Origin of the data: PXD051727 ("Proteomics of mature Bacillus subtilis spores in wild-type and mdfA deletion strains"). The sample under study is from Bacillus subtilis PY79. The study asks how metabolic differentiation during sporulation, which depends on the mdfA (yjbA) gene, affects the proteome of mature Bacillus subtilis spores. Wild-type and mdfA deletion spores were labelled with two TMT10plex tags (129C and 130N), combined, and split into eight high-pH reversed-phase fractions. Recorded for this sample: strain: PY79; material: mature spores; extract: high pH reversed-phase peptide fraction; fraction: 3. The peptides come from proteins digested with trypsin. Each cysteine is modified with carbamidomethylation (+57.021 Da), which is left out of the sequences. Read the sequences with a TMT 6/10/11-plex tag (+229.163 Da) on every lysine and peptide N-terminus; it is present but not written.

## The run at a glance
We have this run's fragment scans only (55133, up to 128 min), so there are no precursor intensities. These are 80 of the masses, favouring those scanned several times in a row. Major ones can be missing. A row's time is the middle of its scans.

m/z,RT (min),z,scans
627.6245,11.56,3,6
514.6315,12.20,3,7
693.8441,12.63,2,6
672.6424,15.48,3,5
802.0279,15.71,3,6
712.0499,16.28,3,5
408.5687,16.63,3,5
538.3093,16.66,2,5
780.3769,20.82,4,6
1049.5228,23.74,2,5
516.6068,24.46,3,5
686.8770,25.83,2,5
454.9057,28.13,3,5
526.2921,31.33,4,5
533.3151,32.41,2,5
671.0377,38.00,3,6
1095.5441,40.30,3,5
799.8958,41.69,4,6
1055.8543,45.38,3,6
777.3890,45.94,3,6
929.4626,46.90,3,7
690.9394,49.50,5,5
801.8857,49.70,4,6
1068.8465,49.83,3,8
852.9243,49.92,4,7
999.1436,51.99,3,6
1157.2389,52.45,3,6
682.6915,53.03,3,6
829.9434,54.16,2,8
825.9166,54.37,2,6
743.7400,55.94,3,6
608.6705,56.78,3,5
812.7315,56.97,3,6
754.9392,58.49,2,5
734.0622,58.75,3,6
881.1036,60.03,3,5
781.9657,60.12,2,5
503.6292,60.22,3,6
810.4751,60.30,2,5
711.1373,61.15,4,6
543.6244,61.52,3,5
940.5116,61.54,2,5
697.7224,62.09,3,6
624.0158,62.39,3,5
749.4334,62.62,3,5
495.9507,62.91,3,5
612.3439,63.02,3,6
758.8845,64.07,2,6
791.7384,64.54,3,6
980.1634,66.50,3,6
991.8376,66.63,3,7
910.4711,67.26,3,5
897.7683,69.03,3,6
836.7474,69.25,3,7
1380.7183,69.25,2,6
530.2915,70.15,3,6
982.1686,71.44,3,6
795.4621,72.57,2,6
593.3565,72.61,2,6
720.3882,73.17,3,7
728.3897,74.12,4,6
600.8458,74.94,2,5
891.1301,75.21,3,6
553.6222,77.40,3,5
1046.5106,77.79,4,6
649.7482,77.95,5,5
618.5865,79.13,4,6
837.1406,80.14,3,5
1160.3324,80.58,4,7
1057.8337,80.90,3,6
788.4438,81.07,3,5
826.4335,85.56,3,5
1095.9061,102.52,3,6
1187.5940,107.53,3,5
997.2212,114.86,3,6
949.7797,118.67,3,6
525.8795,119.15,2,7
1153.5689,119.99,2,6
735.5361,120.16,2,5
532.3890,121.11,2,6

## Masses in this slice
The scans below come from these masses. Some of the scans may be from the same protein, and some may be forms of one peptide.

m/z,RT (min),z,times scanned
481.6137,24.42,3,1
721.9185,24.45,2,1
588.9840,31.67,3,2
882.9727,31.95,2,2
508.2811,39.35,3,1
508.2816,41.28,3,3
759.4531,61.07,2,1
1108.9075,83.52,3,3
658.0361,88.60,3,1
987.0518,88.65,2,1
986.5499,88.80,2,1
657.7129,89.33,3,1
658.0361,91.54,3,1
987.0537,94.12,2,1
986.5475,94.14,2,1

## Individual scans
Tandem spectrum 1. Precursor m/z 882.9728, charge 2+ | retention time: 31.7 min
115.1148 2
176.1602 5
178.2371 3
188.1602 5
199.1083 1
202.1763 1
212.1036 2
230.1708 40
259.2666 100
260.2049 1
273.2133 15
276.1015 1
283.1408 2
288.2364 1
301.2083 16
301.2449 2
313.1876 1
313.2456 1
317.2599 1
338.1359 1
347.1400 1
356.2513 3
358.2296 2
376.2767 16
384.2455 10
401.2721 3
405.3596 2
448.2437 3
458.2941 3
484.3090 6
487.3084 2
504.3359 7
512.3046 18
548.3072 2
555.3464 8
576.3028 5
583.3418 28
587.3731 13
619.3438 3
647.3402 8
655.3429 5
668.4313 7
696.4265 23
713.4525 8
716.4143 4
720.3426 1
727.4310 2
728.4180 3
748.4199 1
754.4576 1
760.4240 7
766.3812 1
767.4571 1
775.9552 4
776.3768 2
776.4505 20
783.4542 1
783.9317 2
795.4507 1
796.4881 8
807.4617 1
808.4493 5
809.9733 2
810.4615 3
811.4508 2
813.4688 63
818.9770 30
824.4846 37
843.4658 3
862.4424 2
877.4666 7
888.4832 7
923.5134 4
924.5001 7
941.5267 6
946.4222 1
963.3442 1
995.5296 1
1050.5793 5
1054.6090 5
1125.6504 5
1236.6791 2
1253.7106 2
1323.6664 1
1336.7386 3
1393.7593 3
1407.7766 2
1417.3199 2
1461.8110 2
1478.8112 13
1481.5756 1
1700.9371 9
Annotation: 230.1708 = whole tag, 273.2133 = a1, 301.2083 = b1, 376.2767 = y1, 384.2455 = b2-CH4SO, 448.2437 = b2, 487.3084 = y2-NH3, 504.3359 = y2, 512.3046 = b3-CH4SO, 548.3072 = a3, 576.3028 = b3, 583.3418 = b4-CH4SO, 587.3731 = y3-CH4SO, 619.3438 = a4, 647.3402 = b4, 696.4265 = b5-CH4SO, 716.4143 = y4-CH4SO, 760.4240 = b5, 813.4688 = y5-CH4SO, 824.4846 = b6-CH4SO, 877.4666 = y5, 888.4832 = b6, 941.5267 = y6-CH4SO, 1050.5793 = b8-CH4SO, 1054.6090 = y7-CH4SO, 1125.6504 = y8-CH4SO, 1253.7106 = y9-CH4SO
Best match: AM(ox)QALQPEM(ox)QK
Probability: 90%

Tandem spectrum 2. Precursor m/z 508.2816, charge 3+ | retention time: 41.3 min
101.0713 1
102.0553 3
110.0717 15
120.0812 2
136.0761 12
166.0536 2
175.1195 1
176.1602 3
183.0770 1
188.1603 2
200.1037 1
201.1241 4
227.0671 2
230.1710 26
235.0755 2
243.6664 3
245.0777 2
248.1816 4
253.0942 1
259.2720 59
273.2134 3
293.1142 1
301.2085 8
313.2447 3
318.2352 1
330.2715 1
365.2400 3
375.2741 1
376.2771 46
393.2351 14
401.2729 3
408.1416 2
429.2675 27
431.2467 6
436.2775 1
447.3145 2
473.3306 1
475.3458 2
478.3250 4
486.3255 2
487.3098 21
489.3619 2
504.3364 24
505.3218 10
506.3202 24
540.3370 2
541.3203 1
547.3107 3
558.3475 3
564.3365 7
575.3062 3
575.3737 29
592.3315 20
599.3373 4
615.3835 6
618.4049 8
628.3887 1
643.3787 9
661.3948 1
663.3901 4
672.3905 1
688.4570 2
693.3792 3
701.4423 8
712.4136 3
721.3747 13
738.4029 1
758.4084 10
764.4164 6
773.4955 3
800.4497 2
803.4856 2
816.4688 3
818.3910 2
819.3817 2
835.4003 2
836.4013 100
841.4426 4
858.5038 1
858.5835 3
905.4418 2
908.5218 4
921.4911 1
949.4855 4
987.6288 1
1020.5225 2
Annotation: 102.0553 = imm. E, 110.0717 = imm. H, 136.0761 = imm. Y, 230.1710 = whole tag, 365.2400 = a1, 376.2771 = y1, 393.2351 = b1, 478.3250 = a2, 487.3098 = y2-H2O, 505.3218 = y2, 506.3202 = b2, 615.3835 = a3, 618.4049 = y3, 643.3787 = b3, 701.4423 = y4-CH4SO, 758.4084 = b4, 816.4688 = y5-CH4SO, 841.4426 = b5-CH4SO, 905.4418 = b5
Best match: YLHN(deam)M(ox)IEK
Probability: 99%

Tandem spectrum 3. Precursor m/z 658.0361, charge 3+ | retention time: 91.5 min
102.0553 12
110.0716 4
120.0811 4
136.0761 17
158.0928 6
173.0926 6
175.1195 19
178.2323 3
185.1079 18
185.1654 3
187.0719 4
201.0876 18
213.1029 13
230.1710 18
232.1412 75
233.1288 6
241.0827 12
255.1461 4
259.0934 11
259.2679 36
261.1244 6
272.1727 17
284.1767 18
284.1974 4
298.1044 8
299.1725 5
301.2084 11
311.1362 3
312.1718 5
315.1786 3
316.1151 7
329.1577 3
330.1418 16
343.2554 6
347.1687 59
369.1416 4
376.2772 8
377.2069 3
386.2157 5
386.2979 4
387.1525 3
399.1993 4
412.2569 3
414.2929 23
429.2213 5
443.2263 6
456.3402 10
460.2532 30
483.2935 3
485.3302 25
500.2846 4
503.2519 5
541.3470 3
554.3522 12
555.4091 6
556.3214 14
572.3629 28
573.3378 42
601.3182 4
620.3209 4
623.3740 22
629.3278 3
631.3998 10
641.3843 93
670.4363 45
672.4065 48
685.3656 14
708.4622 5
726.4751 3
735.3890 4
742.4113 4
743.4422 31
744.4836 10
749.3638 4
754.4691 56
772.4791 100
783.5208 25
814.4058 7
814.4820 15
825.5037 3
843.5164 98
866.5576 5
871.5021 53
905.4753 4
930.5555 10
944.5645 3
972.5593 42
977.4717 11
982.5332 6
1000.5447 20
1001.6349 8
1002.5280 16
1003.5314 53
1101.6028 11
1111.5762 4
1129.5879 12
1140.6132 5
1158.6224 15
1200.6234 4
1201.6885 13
Annotation: 102.0553 = imm. E, 158.0928 = y1-NH3, 173.0926 = int AE-CO, 175.1195 = y1, 187.0719 = int EG, 201.0876 = int AE, 230.1710 = whole tag, 232.1412 = y2, 241.0827 = int EE-H2O, 259.0934 = int EE, 284.1974 = int AVI, 298.1044 = int EEG-H2O, 299.1725 = int GAAV, 301.2084 = b1, 316.1151 = int EEG, 329.1577 = y3-H2O, 330.1418 = y3-NH3, 347.1687 = y3, 386.2979 = a2, 387.1525 = int AEEG, 414.2929 = b2, 443.2263 = y4-NH3, 460.2532 = y4, 485.3302 = b3, 554.3522 = b4-H2O, 572.3629 = b4, 573.3378 = y5, 641.3843 = b5-H2O, 672.4065 = y6, 735.3890 = y15-H2O++, 743.4422 = y7, 744.4836 = a6, 754.4691 = b6-H2O, 772.4791 = b6, 814.4820 = y8, 825.5037 = b7-H2O, 843.5164 = b7, 871.5021 = y9, 944.5645 = a8, 972.5593 = b8, 982.5332 = y10-H2O, 1000.5447 = y10, 1101.6028 = b9, 1111.5762 = y11-H2O, 1129.5879 = y11, 1140.6132 = b10-H2O, 1158.6224 = b10, 1200.6234 = y12
Best match: AIASSLAEEGAAVIIN(deam)GR
Probability: 98%

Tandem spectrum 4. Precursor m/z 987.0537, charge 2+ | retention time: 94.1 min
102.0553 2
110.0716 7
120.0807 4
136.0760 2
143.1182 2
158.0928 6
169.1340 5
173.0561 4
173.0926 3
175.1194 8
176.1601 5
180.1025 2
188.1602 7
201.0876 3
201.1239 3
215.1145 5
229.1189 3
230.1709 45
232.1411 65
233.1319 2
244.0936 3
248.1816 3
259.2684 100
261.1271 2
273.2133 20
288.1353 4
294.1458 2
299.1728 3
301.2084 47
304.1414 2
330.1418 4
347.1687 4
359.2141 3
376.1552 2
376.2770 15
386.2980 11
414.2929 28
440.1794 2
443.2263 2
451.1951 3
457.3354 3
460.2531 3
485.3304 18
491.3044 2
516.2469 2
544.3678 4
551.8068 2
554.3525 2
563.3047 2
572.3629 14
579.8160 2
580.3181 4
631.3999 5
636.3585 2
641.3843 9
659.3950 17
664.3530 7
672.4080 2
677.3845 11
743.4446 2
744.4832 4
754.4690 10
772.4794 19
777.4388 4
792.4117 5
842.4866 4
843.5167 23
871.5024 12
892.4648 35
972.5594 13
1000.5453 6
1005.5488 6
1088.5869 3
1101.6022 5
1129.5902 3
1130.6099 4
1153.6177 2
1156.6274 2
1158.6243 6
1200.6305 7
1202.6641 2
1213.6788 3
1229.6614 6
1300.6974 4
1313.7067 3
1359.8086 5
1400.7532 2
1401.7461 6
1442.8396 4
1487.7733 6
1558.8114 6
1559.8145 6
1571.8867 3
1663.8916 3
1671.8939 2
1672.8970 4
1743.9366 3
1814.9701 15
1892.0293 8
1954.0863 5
Annotation: 102.0553 = imm. E, 158.0928 = y1-NH3, 173.0561 = int N(deam)G, 173.0926 = int AE-CO, 175.1194 = y1, 201.0876 = int AE, 201.1239 = int SL, 215.1145 = y2-NH3, 229.1189 = int IN(deam), 230.1709 = whole tag, 232.1411 = y2, 273.2133 = a1, 299.1728 = int GAAV, 301.2084 = b1, 330.1418 = y3-NH3, 347.1687 = y3, 386.2980 = a2, 414.2929 = b2, 443.2263 = y4-NH3, 457.3354 = a3, 460.2531 = y4, 485.3304 = b3, 544.3678 = a4, 554.3525 = b4-H2O, 572.3629 = b4, 631.3999 = a5, 641.3843 = b5-H2O, 659.3950 = b5, 672.4080 = y6, 743.4446 = y7, 744.4832 = a6, 754.4690 = b6-H2O, 772.4794 = b6, 843.5167 = b7, 871.5024 = y9, 972.5594 = b8, 1000.5453 = y10, 1101.6022 = b9, 1129.5902 = y11, 1158.6243 = b10, 1200.6305 = y12, 1229.6614 = b11, 1300.6974 = b12, 1313.7067 = y13, 1400.7532 = y14, 1401.7461 = y14 M+1, 1487.7733 = y15, 1558.8114 = y16, 1559.8145 = y16 M+1, 1671.8939 = y17, 1672.8970 = y17 M+1
Best match: AIASSLAEEGAAVIIN(deam)GR isolated at M+1
Probability: 90%

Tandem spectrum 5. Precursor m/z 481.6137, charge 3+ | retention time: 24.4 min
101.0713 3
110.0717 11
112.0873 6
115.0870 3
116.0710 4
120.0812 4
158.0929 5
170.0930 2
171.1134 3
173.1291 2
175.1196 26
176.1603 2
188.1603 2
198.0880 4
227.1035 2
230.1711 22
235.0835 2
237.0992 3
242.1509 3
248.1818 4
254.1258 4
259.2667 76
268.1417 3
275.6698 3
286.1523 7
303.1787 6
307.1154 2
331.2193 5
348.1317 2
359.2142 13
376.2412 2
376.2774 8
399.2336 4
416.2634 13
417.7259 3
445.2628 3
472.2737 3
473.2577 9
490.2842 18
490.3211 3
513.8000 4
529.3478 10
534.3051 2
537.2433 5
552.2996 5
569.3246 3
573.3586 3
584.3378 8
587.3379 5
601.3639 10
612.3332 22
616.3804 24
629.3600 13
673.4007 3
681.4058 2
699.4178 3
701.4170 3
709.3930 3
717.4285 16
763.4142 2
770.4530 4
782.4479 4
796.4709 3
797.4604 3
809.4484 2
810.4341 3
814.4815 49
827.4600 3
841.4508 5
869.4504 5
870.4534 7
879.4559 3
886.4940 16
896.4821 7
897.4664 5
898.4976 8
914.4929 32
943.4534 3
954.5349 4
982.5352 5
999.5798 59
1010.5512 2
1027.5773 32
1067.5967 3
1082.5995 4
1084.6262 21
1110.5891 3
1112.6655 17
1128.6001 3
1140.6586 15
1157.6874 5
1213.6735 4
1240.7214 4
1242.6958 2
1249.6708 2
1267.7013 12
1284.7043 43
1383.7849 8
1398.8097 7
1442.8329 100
Annotation: 101.0713 = imm. Q, 112.0873 = imm. R-NH3, 158.0929 = y1-NH3, 175.1196 = y1, 230.1711 = whole tag, 286.1523 = y2-NH3, 303.1787 = y2, 331.2193 = a1, 359.2142 = b1, 399.2336 = y3-NH3, 416.2634 = y3, 445.2628 = a2, 473.2577 = b2, 529.3478 = y4, 534.3051 = y9-NH3++, 601.3639 = a3, 612.3332 = b3-NH3, 616.3804 = y5, 629.3600 = b3, 699.4178 = y6-H2O, 709.3930 = b4-NH3, 717.4285 = y6, 796.4709 = y7-H2O, 797.4604 = y7-NH3, 809.4484 = b5-H2O, 810.4341 = b5-NH3, 814.4815 = y7, 827.4600 = b5, 886.4940 = a6, 896.4821 = b6-H2O, 897.4664 = b6-NH3, 914.4929 = b6, 999.5798 = a7, 1010.5512 = b7-NH3, 1027.5773 = b7, 1067.5967 = y9-NH3, 1084.6262 = y9, 1112.6655 = a8, 1140.6586 = b8, 1442.8329 = prec
Best match: ENRPTSIIQR
Probability: 99%

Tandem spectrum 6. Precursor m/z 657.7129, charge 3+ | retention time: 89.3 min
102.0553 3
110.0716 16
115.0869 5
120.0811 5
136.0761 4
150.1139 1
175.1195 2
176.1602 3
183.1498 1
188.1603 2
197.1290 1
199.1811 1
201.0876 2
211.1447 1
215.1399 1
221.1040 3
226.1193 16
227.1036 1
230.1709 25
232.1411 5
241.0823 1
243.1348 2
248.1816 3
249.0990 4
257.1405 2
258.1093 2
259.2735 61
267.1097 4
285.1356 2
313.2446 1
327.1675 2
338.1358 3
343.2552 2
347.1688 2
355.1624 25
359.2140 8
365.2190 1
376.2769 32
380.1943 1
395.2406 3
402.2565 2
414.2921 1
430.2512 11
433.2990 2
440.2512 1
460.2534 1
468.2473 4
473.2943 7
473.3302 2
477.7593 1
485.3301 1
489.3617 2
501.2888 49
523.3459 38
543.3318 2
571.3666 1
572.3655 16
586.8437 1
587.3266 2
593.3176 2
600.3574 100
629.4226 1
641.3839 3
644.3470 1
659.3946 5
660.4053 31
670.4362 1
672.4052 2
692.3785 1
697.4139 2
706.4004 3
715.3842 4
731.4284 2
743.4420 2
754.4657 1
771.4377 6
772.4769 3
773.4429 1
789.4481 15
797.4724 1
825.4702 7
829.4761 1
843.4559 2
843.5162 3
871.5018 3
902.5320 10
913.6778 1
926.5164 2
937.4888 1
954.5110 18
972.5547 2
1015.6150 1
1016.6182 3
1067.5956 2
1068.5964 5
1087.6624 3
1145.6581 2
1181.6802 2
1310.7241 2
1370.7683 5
Relative to scan 3, the neutral mass is about 0.97 Da lighter. The peaks in common include that scan's b2, b3, b4, b6, b7, b8, y1 and y2.
Annotation: 102.0553 = imm. E, 175.1195 = y1, 230.1709 = whole tag, 232.1411 = y2, 414.2921 = b2, 485.3301 = b3, 572.3655 = b4, 641.3839 = b5-H2O, 659.3946 = b5, 754.4657 = b6-H2O, 772.4769 = b6, 843.5162 = b7, 972.5547 = b8
Best match: AIASSLAEEGAAVIINGR
Probability: 55%
Apparently also in the isolation window: EAAVPQEIIEHFK/3 at m/z 657.04, with 376.2769 = y1, 430.2512 = b2, 501.2888 = b3, 523.3459 = y2, 600.3574 = b4, 660.4053 = y3, 697.4139 = b5, 789.4481 = y4, 825.4702 = b6, 902.5320 = y5, 954.5110 = b7, 1015.6150 = y6, 1067.5956 = b8

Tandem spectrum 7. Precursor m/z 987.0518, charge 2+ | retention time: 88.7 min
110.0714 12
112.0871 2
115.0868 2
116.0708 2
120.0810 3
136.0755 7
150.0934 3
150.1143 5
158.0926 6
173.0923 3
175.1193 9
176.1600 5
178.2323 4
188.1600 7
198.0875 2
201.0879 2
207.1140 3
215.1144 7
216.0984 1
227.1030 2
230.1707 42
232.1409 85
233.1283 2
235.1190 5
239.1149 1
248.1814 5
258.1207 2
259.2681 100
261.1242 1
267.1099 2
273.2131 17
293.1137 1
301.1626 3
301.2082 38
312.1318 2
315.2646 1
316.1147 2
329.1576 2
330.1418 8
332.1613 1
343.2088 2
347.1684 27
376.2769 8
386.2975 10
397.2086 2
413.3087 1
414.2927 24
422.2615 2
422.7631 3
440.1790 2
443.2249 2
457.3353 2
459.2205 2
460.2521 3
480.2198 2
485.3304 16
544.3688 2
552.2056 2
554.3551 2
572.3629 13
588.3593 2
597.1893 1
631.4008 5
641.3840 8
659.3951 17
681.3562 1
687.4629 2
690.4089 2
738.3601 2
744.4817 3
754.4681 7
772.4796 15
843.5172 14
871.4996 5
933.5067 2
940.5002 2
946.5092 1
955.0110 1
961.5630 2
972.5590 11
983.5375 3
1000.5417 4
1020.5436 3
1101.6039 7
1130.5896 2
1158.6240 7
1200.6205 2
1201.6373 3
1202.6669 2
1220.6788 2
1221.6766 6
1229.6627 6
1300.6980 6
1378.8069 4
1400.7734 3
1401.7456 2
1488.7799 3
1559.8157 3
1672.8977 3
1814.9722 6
Annotation: 112.0871 = imm. R-NH3, 158.0926 = y1-NH3, 173.0923 = int AE-CO, 175.1193 = y1, 201.0879 = int AE, 215.1144 = y2-NH3, 230.1707 = whole tag, 232.1409 = y2, 273.2131 = a1, 301.2082 = b1, 316.1147 = int EEG, 329.1576 = y3-H2O, 330.1418 = y3-NH3, 347.1684 = y3, 386.2975 = a2, 414.2927 = b2, 443.2249 = y4-NH3, 457.3353 = a3, 460.2521 = y4, 485.3304 = b3, 544.3688 = a4, 554.3551 = b4-H2O, 572.3629 = b4, 631.4008 = a5, 641.3840 = b5-H2O, 659.3951 = b5, 744.4817 = a6, 754.4681 = b6-H2O, 772.4796 = b6, 843.5172 = b7, 871.4996 = y9, 972.5590 = b8, 1000.5417 = y10, 1101.6039 = b9, 1158.6240 = b10, 1200.6205 = y12, 1229.6627 = b11, 1300.6980 = b12
Best match: AIASSLAEEGAAVIIN(deam)GR isolated at M+1
Probability: 90%

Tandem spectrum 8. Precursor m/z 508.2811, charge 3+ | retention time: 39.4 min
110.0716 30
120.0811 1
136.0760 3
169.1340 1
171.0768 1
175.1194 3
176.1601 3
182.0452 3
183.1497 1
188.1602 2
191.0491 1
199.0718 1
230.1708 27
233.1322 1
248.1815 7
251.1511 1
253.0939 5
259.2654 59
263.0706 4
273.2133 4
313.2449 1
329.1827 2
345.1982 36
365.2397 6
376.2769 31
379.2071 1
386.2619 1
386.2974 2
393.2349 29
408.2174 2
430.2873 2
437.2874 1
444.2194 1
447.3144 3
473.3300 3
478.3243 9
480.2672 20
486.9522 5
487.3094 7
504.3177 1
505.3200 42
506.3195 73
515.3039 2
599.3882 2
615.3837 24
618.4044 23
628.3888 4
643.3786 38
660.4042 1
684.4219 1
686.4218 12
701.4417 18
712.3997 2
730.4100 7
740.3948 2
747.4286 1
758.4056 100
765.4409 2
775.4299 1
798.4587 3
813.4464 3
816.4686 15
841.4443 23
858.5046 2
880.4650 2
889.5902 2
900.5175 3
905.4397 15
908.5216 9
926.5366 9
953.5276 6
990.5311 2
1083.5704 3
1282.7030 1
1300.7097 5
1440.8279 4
The same precursor as scan 2, but 2 min earlier. Shared peaks include that scan's b1, b2, b3, b4, b5, y1, y2 and y3.
Annotation: 110.0716 = imm. H, 136.0760 = imm. Y, 230.1708 = whole tag, 251.1511 = int LH, 253.0939 = int HN(deam), 263.0706 = int N(deam)M(ox), 365.2397 = a1, 376.2769 = y1, 393.2349 = b1, 444.2194 = b5-H2O++, 478.3243 = a2, 486.9522 = prec-CH4SO+++, 487.3094 = y2-H2O, 505.3200 = y2, 506.3195 = b2, 615.3837 = a3, 618.4044 = y3, 643.3786 = b3, 701.4417 = y4-CH4SO, 730.4100 = a4, 740.3948 = b4-H2O, 747.4286 = y4-H2O, 758.4056 = b4, 765.4409 = y4, 816.4686 = y5-CH4SO, 841.4443 = b5-CH4SO, 880.4650 = y5, 905.4397 = b5, 953.5276 = y6-CH4SO, 1083.5704 = b7-CH4SO
Best match: YLHN(deam)M(ox)IEK
Probability: 99%

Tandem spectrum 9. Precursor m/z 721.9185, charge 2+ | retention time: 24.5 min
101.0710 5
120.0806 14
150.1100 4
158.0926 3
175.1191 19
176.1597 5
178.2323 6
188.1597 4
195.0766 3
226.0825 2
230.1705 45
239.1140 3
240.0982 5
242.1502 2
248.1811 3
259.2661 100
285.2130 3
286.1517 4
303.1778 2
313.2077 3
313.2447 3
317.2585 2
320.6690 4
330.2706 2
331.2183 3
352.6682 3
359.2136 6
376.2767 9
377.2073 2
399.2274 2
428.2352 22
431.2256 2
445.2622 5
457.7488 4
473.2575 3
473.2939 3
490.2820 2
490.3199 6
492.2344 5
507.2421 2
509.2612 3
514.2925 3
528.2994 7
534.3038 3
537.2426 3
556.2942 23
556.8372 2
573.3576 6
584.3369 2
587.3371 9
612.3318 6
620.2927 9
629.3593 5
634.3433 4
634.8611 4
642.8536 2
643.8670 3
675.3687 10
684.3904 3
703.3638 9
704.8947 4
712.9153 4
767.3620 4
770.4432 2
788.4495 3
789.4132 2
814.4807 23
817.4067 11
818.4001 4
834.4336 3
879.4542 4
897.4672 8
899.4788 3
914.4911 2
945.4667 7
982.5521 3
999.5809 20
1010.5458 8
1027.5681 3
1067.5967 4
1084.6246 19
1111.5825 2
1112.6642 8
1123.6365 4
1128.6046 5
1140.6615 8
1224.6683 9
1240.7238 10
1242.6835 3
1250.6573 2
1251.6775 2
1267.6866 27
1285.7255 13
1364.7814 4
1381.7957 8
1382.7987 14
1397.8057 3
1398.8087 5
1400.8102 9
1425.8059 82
The same neutral mass as scan 5, in a different charge state and at about the same time. Shared peaks include scan 5's b3, b6, b7, b8, y1, y2, y7 and y9.
Annotation: 101.0710 = imm. Q, 158.0926 = y1-NH3, 175.1191 = y1, 230.1705 = whole tag, 286.1517 = y2-NH3, 303.1778 = y2, 331.2183 = a1, 359.2136 = b1, 445.2622 = a2, 457.7488 = b6++, 473.2575 = b2, 514.2925 = b7++, 534.3038 = y9-NH3++, 612.3318 = b3-NH3, 629.3593 = b3, 634.8611 = b9++, 712.9153 = prec-H2O++, 814.4807 = y7, 897.4672 = b6-NH3, 914.4911 = b6, 999.5809 = a7, 1010.5458 = b7-NH3, 1027.5681 = b7, 1067.5967 = y9-NH3, 1084.6246 = y9, 1112.6642 = a8, 1123.6365 = b8-NH3, 1140.6615 = b8
Best match: ENRPTSIIQR
Probability: 99%

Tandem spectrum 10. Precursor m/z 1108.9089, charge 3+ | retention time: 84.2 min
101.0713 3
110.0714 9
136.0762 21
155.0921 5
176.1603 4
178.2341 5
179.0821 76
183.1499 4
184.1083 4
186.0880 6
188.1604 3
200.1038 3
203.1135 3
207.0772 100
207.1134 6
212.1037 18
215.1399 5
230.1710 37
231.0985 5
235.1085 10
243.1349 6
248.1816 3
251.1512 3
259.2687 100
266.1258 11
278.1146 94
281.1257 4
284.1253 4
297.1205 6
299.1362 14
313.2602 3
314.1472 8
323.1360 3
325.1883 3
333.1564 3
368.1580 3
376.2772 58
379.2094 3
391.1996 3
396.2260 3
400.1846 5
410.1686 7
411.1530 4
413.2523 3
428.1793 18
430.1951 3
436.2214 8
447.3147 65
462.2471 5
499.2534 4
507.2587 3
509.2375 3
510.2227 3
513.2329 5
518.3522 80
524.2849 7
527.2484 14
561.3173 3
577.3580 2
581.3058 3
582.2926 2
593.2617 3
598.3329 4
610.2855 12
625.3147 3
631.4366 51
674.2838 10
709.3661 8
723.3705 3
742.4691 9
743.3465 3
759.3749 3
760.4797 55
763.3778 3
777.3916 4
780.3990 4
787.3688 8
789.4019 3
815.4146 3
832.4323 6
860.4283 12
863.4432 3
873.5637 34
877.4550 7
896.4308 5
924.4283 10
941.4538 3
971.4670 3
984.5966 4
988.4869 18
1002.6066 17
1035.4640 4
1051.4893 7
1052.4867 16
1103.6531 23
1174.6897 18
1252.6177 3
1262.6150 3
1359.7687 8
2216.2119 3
Annotation: no assignments
Best match: not identified

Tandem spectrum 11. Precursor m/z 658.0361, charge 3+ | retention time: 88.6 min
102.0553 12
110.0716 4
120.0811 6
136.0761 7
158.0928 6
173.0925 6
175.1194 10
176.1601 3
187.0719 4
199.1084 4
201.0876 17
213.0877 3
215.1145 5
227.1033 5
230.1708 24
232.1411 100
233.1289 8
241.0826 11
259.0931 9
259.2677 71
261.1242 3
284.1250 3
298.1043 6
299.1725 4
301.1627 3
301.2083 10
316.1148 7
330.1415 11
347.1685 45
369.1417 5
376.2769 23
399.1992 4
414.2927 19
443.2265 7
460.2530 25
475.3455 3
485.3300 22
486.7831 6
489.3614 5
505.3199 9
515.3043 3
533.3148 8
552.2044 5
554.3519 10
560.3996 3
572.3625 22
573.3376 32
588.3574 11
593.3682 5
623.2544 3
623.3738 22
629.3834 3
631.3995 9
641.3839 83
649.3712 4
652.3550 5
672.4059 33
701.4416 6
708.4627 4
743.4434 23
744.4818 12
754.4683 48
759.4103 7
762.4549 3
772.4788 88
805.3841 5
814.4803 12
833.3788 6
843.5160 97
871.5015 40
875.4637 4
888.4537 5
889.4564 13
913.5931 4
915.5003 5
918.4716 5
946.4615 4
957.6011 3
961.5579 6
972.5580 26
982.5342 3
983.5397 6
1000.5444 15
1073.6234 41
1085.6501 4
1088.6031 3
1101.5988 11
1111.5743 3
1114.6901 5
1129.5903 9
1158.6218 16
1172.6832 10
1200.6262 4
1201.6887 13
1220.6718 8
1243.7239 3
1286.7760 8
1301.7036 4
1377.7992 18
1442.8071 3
Same precursor as scan 3, but 3 min earlier. Recurring here: that scan's y5, y6, y7, y8, y9, y10, y11 and y12.
Annotation: 102.0553 = imm. E, 158.0928 = y1-NH3, 173.0925 = int AE-CO, 175.1194 = y1, 187.0719 = int EG, 201.0876 = int AE, 215.1145 = y2-NH3, 230.1708 = whole tag, 232.1411 = y2, 241.0826 = int EE-H2O, 259.0931 = int EE, 298.1043 = int EEG-H2O, 299.1725 = int GAAV, 301.2083 = b1, 316.1148 = int EEG, 330.1415 = y3-NH3, 347.1685 = y3, 414.2927 = b2, 443.2265 = y4-NH3, 460.2530 = y4, 485.3300 = b3, 554.3519 = b4-H2O, 572.3625 = b4, 573.3376 = y5, 641.3839 = b5-H2O, 652.3550 = prec-NH3+++, 672.4059 = y6, 743.4434 = y7, 744.4818 = a6, 754.4683 = b6-H2O, 772.4788 = b6, 814.4803 = y8, 843.5160 = b7, 871.5015 = y9, 972.5580 = b8, 982.5342 = y10-H2O, 1000.5444 = y10, 1101.5988 = b9, 1111.5743 = y11-H2O, 1129.5903 = y11, 1158.6218 = b10, 1200.6262 = y12
Best match: AIASSLAEEGAAVIIN(deam)GR
Probability: 99%

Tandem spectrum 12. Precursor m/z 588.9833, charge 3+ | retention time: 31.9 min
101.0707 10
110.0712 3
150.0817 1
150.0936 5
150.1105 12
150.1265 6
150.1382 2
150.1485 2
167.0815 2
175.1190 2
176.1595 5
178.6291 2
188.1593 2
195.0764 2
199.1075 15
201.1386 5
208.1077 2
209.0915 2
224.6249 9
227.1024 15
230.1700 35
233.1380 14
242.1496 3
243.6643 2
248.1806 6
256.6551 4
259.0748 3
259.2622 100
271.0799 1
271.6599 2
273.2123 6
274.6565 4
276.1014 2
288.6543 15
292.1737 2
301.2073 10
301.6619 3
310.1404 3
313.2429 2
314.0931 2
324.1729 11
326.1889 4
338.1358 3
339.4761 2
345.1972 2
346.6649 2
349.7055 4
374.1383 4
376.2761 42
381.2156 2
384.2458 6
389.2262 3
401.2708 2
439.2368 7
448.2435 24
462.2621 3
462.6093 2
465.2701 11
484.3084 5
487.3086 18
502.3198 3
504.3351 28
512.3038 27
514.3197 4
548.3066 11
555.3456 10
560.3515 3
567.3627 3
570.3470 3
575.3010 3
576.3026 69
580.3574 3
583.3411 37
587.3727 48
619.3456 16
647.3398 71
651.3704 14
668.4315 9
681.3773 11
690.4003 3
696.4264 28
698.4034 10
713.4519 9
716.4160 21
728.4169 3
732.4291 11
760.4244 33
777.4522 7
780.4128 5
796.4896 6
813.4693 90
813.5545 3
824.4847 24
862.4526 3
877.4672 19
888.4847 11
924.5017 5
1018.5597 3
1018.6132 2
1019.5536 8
Same neutral mass as scan 1, in a different charge state and at about the same time. Shared peaks include that scan's b2, b3, b4, b5, b6, y1, y2 and y5.
Annotation: 101.0707 = imm. Q, 230.1700 = whole tag, 273.2123 = a1, 301.2073 = b1, 326.1889 = y3++, 374.1383 = int PEM(ox), 376.2761 = y1, 384.2458 = b2-CH4SO, 439.2368 = y5++, 448.2435 = b2, 487.3086 = y2-NH3, 504.3351 = y2, 512.3038 = b3-CH4SO, 548.3066 = a3, 576.3026 = b3, 583.3411 = b4-CH4SO, 587.3727 = y3-CH4SO, 619.3456 = a4, 647.3398 = b4, 651.3704 = y3, 696.4264 = b5-CH4SO, 716.4160 = y4-CH4SO, 732.4291 = a5, 760.4244 = b5, 780.4128 = y4, 813.4693 = y5-CH4SO, 824.4847 = b6-CH4SO, 877.4672 = y5, 888.4847 = b6
Best match: AM(ox)QALQPEM(ox)QK
Probability: 99%

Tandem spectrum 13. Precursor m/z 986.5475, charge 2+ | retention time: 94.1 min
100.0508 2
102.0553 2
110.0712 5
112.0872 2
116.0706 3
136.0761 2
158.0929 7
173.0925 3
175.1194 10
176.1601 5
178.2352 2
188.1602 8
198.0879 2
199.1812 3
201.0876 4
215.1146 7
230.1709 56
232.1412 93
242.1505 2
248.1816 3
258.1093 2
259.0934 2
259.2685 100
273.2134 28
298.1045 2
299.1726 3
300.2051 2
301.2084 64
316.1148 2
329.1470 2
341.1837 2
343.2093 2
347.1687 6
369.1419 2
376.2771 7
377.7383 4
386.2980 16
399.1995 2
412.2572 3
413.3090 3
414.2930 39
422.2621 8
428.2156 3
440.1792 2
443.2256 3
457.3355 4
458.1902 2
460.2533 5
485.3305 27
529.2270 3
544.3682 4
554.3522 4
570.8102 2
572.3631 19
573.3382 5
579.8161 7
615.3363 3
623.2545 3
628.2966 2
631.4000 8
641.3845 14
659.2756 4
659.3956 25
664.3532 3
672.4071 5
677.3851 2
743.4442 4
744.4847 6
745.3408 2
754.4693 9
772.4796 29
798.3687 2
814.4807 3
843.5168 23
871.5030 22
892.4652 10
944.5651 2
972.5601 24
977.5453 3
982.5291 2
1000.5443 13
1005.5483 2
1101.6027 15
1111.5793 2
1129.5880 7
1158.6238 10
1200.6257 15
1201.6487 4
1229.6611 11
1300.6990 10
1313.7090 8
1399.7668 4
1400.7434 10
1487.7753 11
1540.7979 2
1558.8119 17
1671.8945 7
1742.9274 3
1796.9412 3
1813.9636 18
The same neutral mass as scan 3, in a different charge state, but 3 min later. Recurring here: that scan's y5, y6, y7, y8, y9, y10, y11 and y12.
Annotation: 102.0553 = imm. E, 112.0872 = imm. R-NH3, 158.0929 = y1-NH3, 173.0925 = int AE-CO, 175.1194 = y1, 201.0876 = int AE, 215.1146 = y2-NH3, 230.1709 = whole tag, 232.1412 = y2, 242.1505 = int AAV, 258.1093 = int EGA, 259.0934 = int EE, 273.2134 = a1, 298.1045 = int EEG-H2O, 299.1726 = int GAAV, 301.2084 = b1, 316.1148 = int EEG, 329.1470 = int EGAA, 347.1687 = y3, 386.2980 = a2, 414.2930 = b2, 443.2256 = y4-NH3, 457.3355 = a3, 460.2533 = y4, 485.3305 = b3, 544.3682 = a4, 554.3522 = b4-H2O, 572.3631 = b4, 573.3382 = y5, 631.4000 = a5, 641.3845 = b5-H2O, 659.3956 = b5, 672.4071 = y6, 743.4442 = y7, 744.4847 = a6, 754.4693 = b6-H2O, 772.4796 = b6, 814.4807 = y8, 843.5168 = b7, 871.5030 = y9, 944.5651 = a8, 972.5601 = b8, 977.5453 = prec-H2O++, 982.5291 = y10-H2O, 1000.5443 = y10, 1101.6027 = b9, 1111.5793 = y11-H2O, 1129.5880 = y11, 1158.6238 = b10, 1200.6257 = y12, 1229.6611 = b11, 1300.6990 = b12, 1313.7090 = y13, 1399.7668 = b13, 1400.7434 = y14, 1487.7753 = y15, 1540.7979 = y16-H2O, 1558.8119 = y16, 1671.8945 = y17
Best match: AIASSLAEEGAAVIIN(deam)GR
Probability: 99%

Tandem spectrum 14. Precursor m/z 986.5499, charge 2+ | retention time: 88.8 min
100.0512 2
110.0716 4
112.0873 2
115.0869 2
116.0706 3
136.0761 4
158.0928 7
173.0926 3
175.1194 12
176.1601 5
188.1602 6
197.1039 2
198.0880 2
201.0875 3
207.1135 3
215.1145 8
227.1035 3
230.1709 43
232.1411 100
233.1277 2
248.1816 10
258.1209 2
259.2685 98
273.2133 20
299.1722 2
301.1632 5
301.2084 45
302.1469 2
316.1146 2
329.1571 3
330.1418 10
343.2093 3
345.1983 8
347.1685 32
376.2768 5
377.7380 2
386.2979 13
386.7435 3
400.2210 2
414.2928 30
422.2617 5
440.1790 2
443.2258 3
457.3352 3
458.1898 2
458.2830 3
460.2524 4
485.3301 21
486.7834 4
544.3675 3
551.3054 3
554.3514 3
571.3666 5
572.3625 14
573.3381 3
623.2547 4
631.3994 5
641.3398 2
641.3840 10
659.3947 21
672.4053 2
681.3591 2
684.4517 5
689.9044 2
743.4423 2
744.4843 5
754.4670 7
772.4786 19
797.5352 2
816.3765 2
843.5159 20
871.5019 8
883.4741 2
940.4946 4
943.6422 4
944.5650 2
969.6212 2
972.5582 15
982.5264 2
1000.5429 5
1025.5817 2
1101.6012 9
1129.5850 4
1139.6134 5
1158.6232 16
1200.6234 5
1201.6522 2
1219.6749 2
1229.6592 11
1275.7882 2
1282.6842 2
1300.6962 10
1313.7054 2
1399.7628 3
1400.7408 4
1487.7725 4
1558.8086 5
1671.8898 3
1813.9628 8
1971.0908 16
The same neutral mass as scan 3, in a different charge state, but 3 min earlier. Shared peaks include scan 3's y4, y5, y6, y7, y9, y10, y11 and y12.
Annotation: 112.0873 = imm. R-NH3, 158.0928 = y1-NH3, 173.0926 = int AE-CO, 175.1194 = y1, 201.0875 = int AE, 215.1145 = y2-NH3, 230.1709 = whole tag, 232.1411 = y2, 273.2133 = a1, 299.1722 = int GAAV, 301.2084 = b1, 316.1146 = int EEG, 329.1571 = y3-H2O, 330.1418 = y3-NH3, 347.1685 = y3, 386.2979 = a2, 414.2928 = b2, 443.2258 = y4-NH3, 457.3352 = a3, 460.2524 = y4, 485.3301 = b3, 544.3675 = a4, 554.3514 = b4-H2O, 572.3625 = b4, 573.3381 = y5, 631.3994 = a5, 641.3840 = b5-H2O, 659.3947 = b5, 672.4053 = y6, 743.4423 = y7, 744.4843 = a6, 754.4670 = b6-H2O, 772.4786 = b6, 843.5159 = b7, 871.5019 = y9, 944.5650 = a8, 972.5582 = b8, 982.5264 = y10-H2O, 1000.5429 = y10, 1101.6012 = b9, 1129.5850 = y11, 1158.6232 = b10, 1200.6234 = y12, 1229.6592 = b11, 1282.6842 = b12-H2O, 1300.6962 = b12, 1313.7054 = y13, 1399.7628 = b13, 1400.7408 = y14, 1487.7725 = y15, 1558.8086 = y16, 1671.8898 = y17
Best match: AIASSLAEEGAAVIIN(deam)GR
Probability: 99%

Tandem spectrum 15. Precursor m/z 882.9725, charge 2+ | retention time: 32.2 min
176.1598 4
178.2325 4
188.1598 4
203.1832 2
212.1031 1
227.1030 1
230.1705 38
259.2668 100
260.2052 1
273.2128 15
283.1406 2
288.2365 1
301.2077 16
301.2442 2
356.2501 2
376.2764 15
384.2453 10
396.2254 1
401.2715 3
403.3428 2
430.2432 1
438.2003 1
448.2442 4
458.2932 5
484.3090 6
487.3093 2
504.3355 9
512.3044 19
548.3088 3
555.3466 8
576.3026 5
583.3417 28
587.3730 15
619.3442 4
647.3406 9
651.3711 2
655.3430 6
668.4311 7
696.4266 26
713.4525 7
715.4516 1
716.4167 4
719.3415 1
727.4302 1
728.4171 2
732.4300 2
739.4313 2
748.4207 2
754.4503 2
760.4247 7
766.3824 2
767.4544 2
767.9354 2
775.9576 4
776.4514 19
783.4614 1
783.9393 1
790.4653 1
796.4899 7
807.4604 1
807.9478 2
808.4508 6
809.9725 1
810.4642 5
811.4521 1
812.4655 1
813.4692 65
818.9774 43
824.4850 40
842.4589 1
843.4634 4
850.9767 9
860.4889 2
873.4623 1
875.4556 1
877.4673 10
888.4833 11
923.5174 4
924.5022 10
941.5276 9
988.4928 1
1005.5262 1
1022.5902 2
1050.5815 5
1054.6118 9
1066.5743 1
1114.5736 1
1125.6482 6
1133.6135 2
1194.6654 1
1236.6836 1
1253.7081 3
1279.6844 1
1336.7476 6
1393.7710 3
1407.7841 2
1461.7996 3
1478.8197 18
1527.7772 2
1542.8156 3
Same precursor as scan 1. Recurring here: that scan's b2, b3, b4, b5, b6, y1, y2 and y5.
Annotation: 230.1705 = whole tag, 273.2128 = a1, 301.2077 = b1, 376.2764 = y1, 384.2453 = b2-CH4SO, 448.2442 = b2, 487.3093 = y2-NH3, 504.3355 = y2, 512.3044 = b3-CH4SO, 548.3088 = a3, 576.3026 = b3, 583.3417 = b4-CH4SO, 587.3730 = y3-CH4SO, 619.3442 = a4, 647.3406 = b4, 651.3711 = y3, 696.4266 = b5-CH4SO, 716.4167 = y4-CH4SO, 732.4300 = a5, 760.4247 = b5, 813.4692 = y5-CH4SO, 824.4850 = b6-CH4SO, 850.9767 = prec-CH4SO++, 860.4889 = a6, 877.4673 = y5, 888.4833 = b6, 941.5276 = y6-CH4SO, 988.4928 = y6-NH3, 1005.5262 = y6, 1050.5815 = b8-CH4SO, 1054.6118 = y7-CH4SO, 1114.5736 = b8, 1125.6482 = y8-CH4SO, 1253.7081 = y9-CH4SO
Best match: AM(ox)QALQPEM(ox)QK
Probability: 90%

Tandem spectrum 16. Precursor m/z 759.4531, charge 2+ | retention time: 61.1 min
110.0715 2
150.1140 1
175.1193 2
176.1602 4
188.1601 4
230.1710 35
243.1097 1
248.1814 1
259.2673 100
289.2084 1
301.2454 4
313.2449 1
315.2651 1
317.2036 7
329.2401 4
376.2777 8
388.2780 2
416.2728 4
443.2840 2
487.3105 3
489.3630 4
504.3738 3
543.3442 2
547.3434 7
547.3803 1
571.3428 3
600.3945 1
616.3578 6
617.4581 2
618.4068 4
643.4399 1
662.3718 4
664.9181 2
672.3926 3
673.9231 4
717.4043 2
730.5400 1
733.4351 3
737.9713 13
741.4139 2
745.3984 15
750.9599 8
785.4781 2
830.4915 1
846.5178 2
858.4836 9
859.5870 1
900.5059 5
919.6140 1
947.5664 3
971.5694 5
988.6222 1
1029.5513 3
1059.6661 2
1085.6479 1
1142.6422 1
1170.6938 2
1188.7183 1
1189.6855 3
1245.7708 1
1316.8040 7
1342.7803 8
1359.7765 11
Annotation: 230.1710 = whole tag, 301.2454 = a1, 329.2401 = b1, 376.2777 = y1, 443.2840 = b2, 489.3630 = y2, 543.3442 = a3, 571.3428 = b3, 600.3945 = y3-H2O, 618.4068 = y3, 672.3926 = b4, 733.4351 = y4, 785.4781 = b5, 846.5178 = y5, 900.5059 = b6, 947.5664 = y6, 1029.5513 = b7, 1142.6422 = b8
Best match: VNQTIDELK
Probability: 99%

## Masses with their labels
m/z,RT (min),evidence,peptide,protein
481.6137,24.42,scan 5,ENRPTSIIQR,yvaG
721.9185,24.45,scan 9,ENRPTSIIQR,yvaG
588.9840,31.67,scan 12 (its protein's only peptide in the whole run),AM(ox)QALQPEM(ox)QK,misCA (rests on one peptide)
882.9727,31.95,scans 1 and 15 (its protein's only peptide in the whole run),AM(ox)QALQPEM(ox)QK,misCA (rests on one peptide)
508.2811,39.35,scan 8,YLHN(deam)M(ox)IEK,yvaG
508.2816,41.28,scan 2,YLHN(deam)M(ox)IEK,yvaG
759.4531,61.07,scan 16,VNQTIDELK,yvaG
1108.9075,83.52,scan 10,no label,-
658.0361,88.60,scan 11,AIASSLAEEGAAVIIN(deam)GR,yvaG
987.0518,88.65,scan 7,AIASSLAEEGAAVIIN(deam)GR isolated at M+1,yvaG
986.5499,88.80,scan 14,AIASSLAEEGAAVIIN(deam)GR,yvaG
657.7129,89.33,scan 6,AIASSLAEEGAAVIINGR (uncertain),"yvaG, if the peptide is right"
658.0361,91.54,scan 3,AIASSLAEEGAAVIIN(deam)GR,yvaG
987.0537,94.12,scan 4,AIASSLAEEGAAVIIN(deam)GR isolated at M+1,yvaG
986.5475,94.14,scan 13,AIASSLAEEGAAVIIN(deam)GR,yvaG

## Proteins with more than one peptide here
- Scans 2, 3, 4, 5, 7, 8, 9, 11, 13, 14 and 16: 4 peptides of Uncharacterized oxidoreductase YvaG (yvaG, O32229). These scans cover residues 22-39, 44-52, 124-131 and 217-226 of its 264 residues. Scan 6 may belong here too.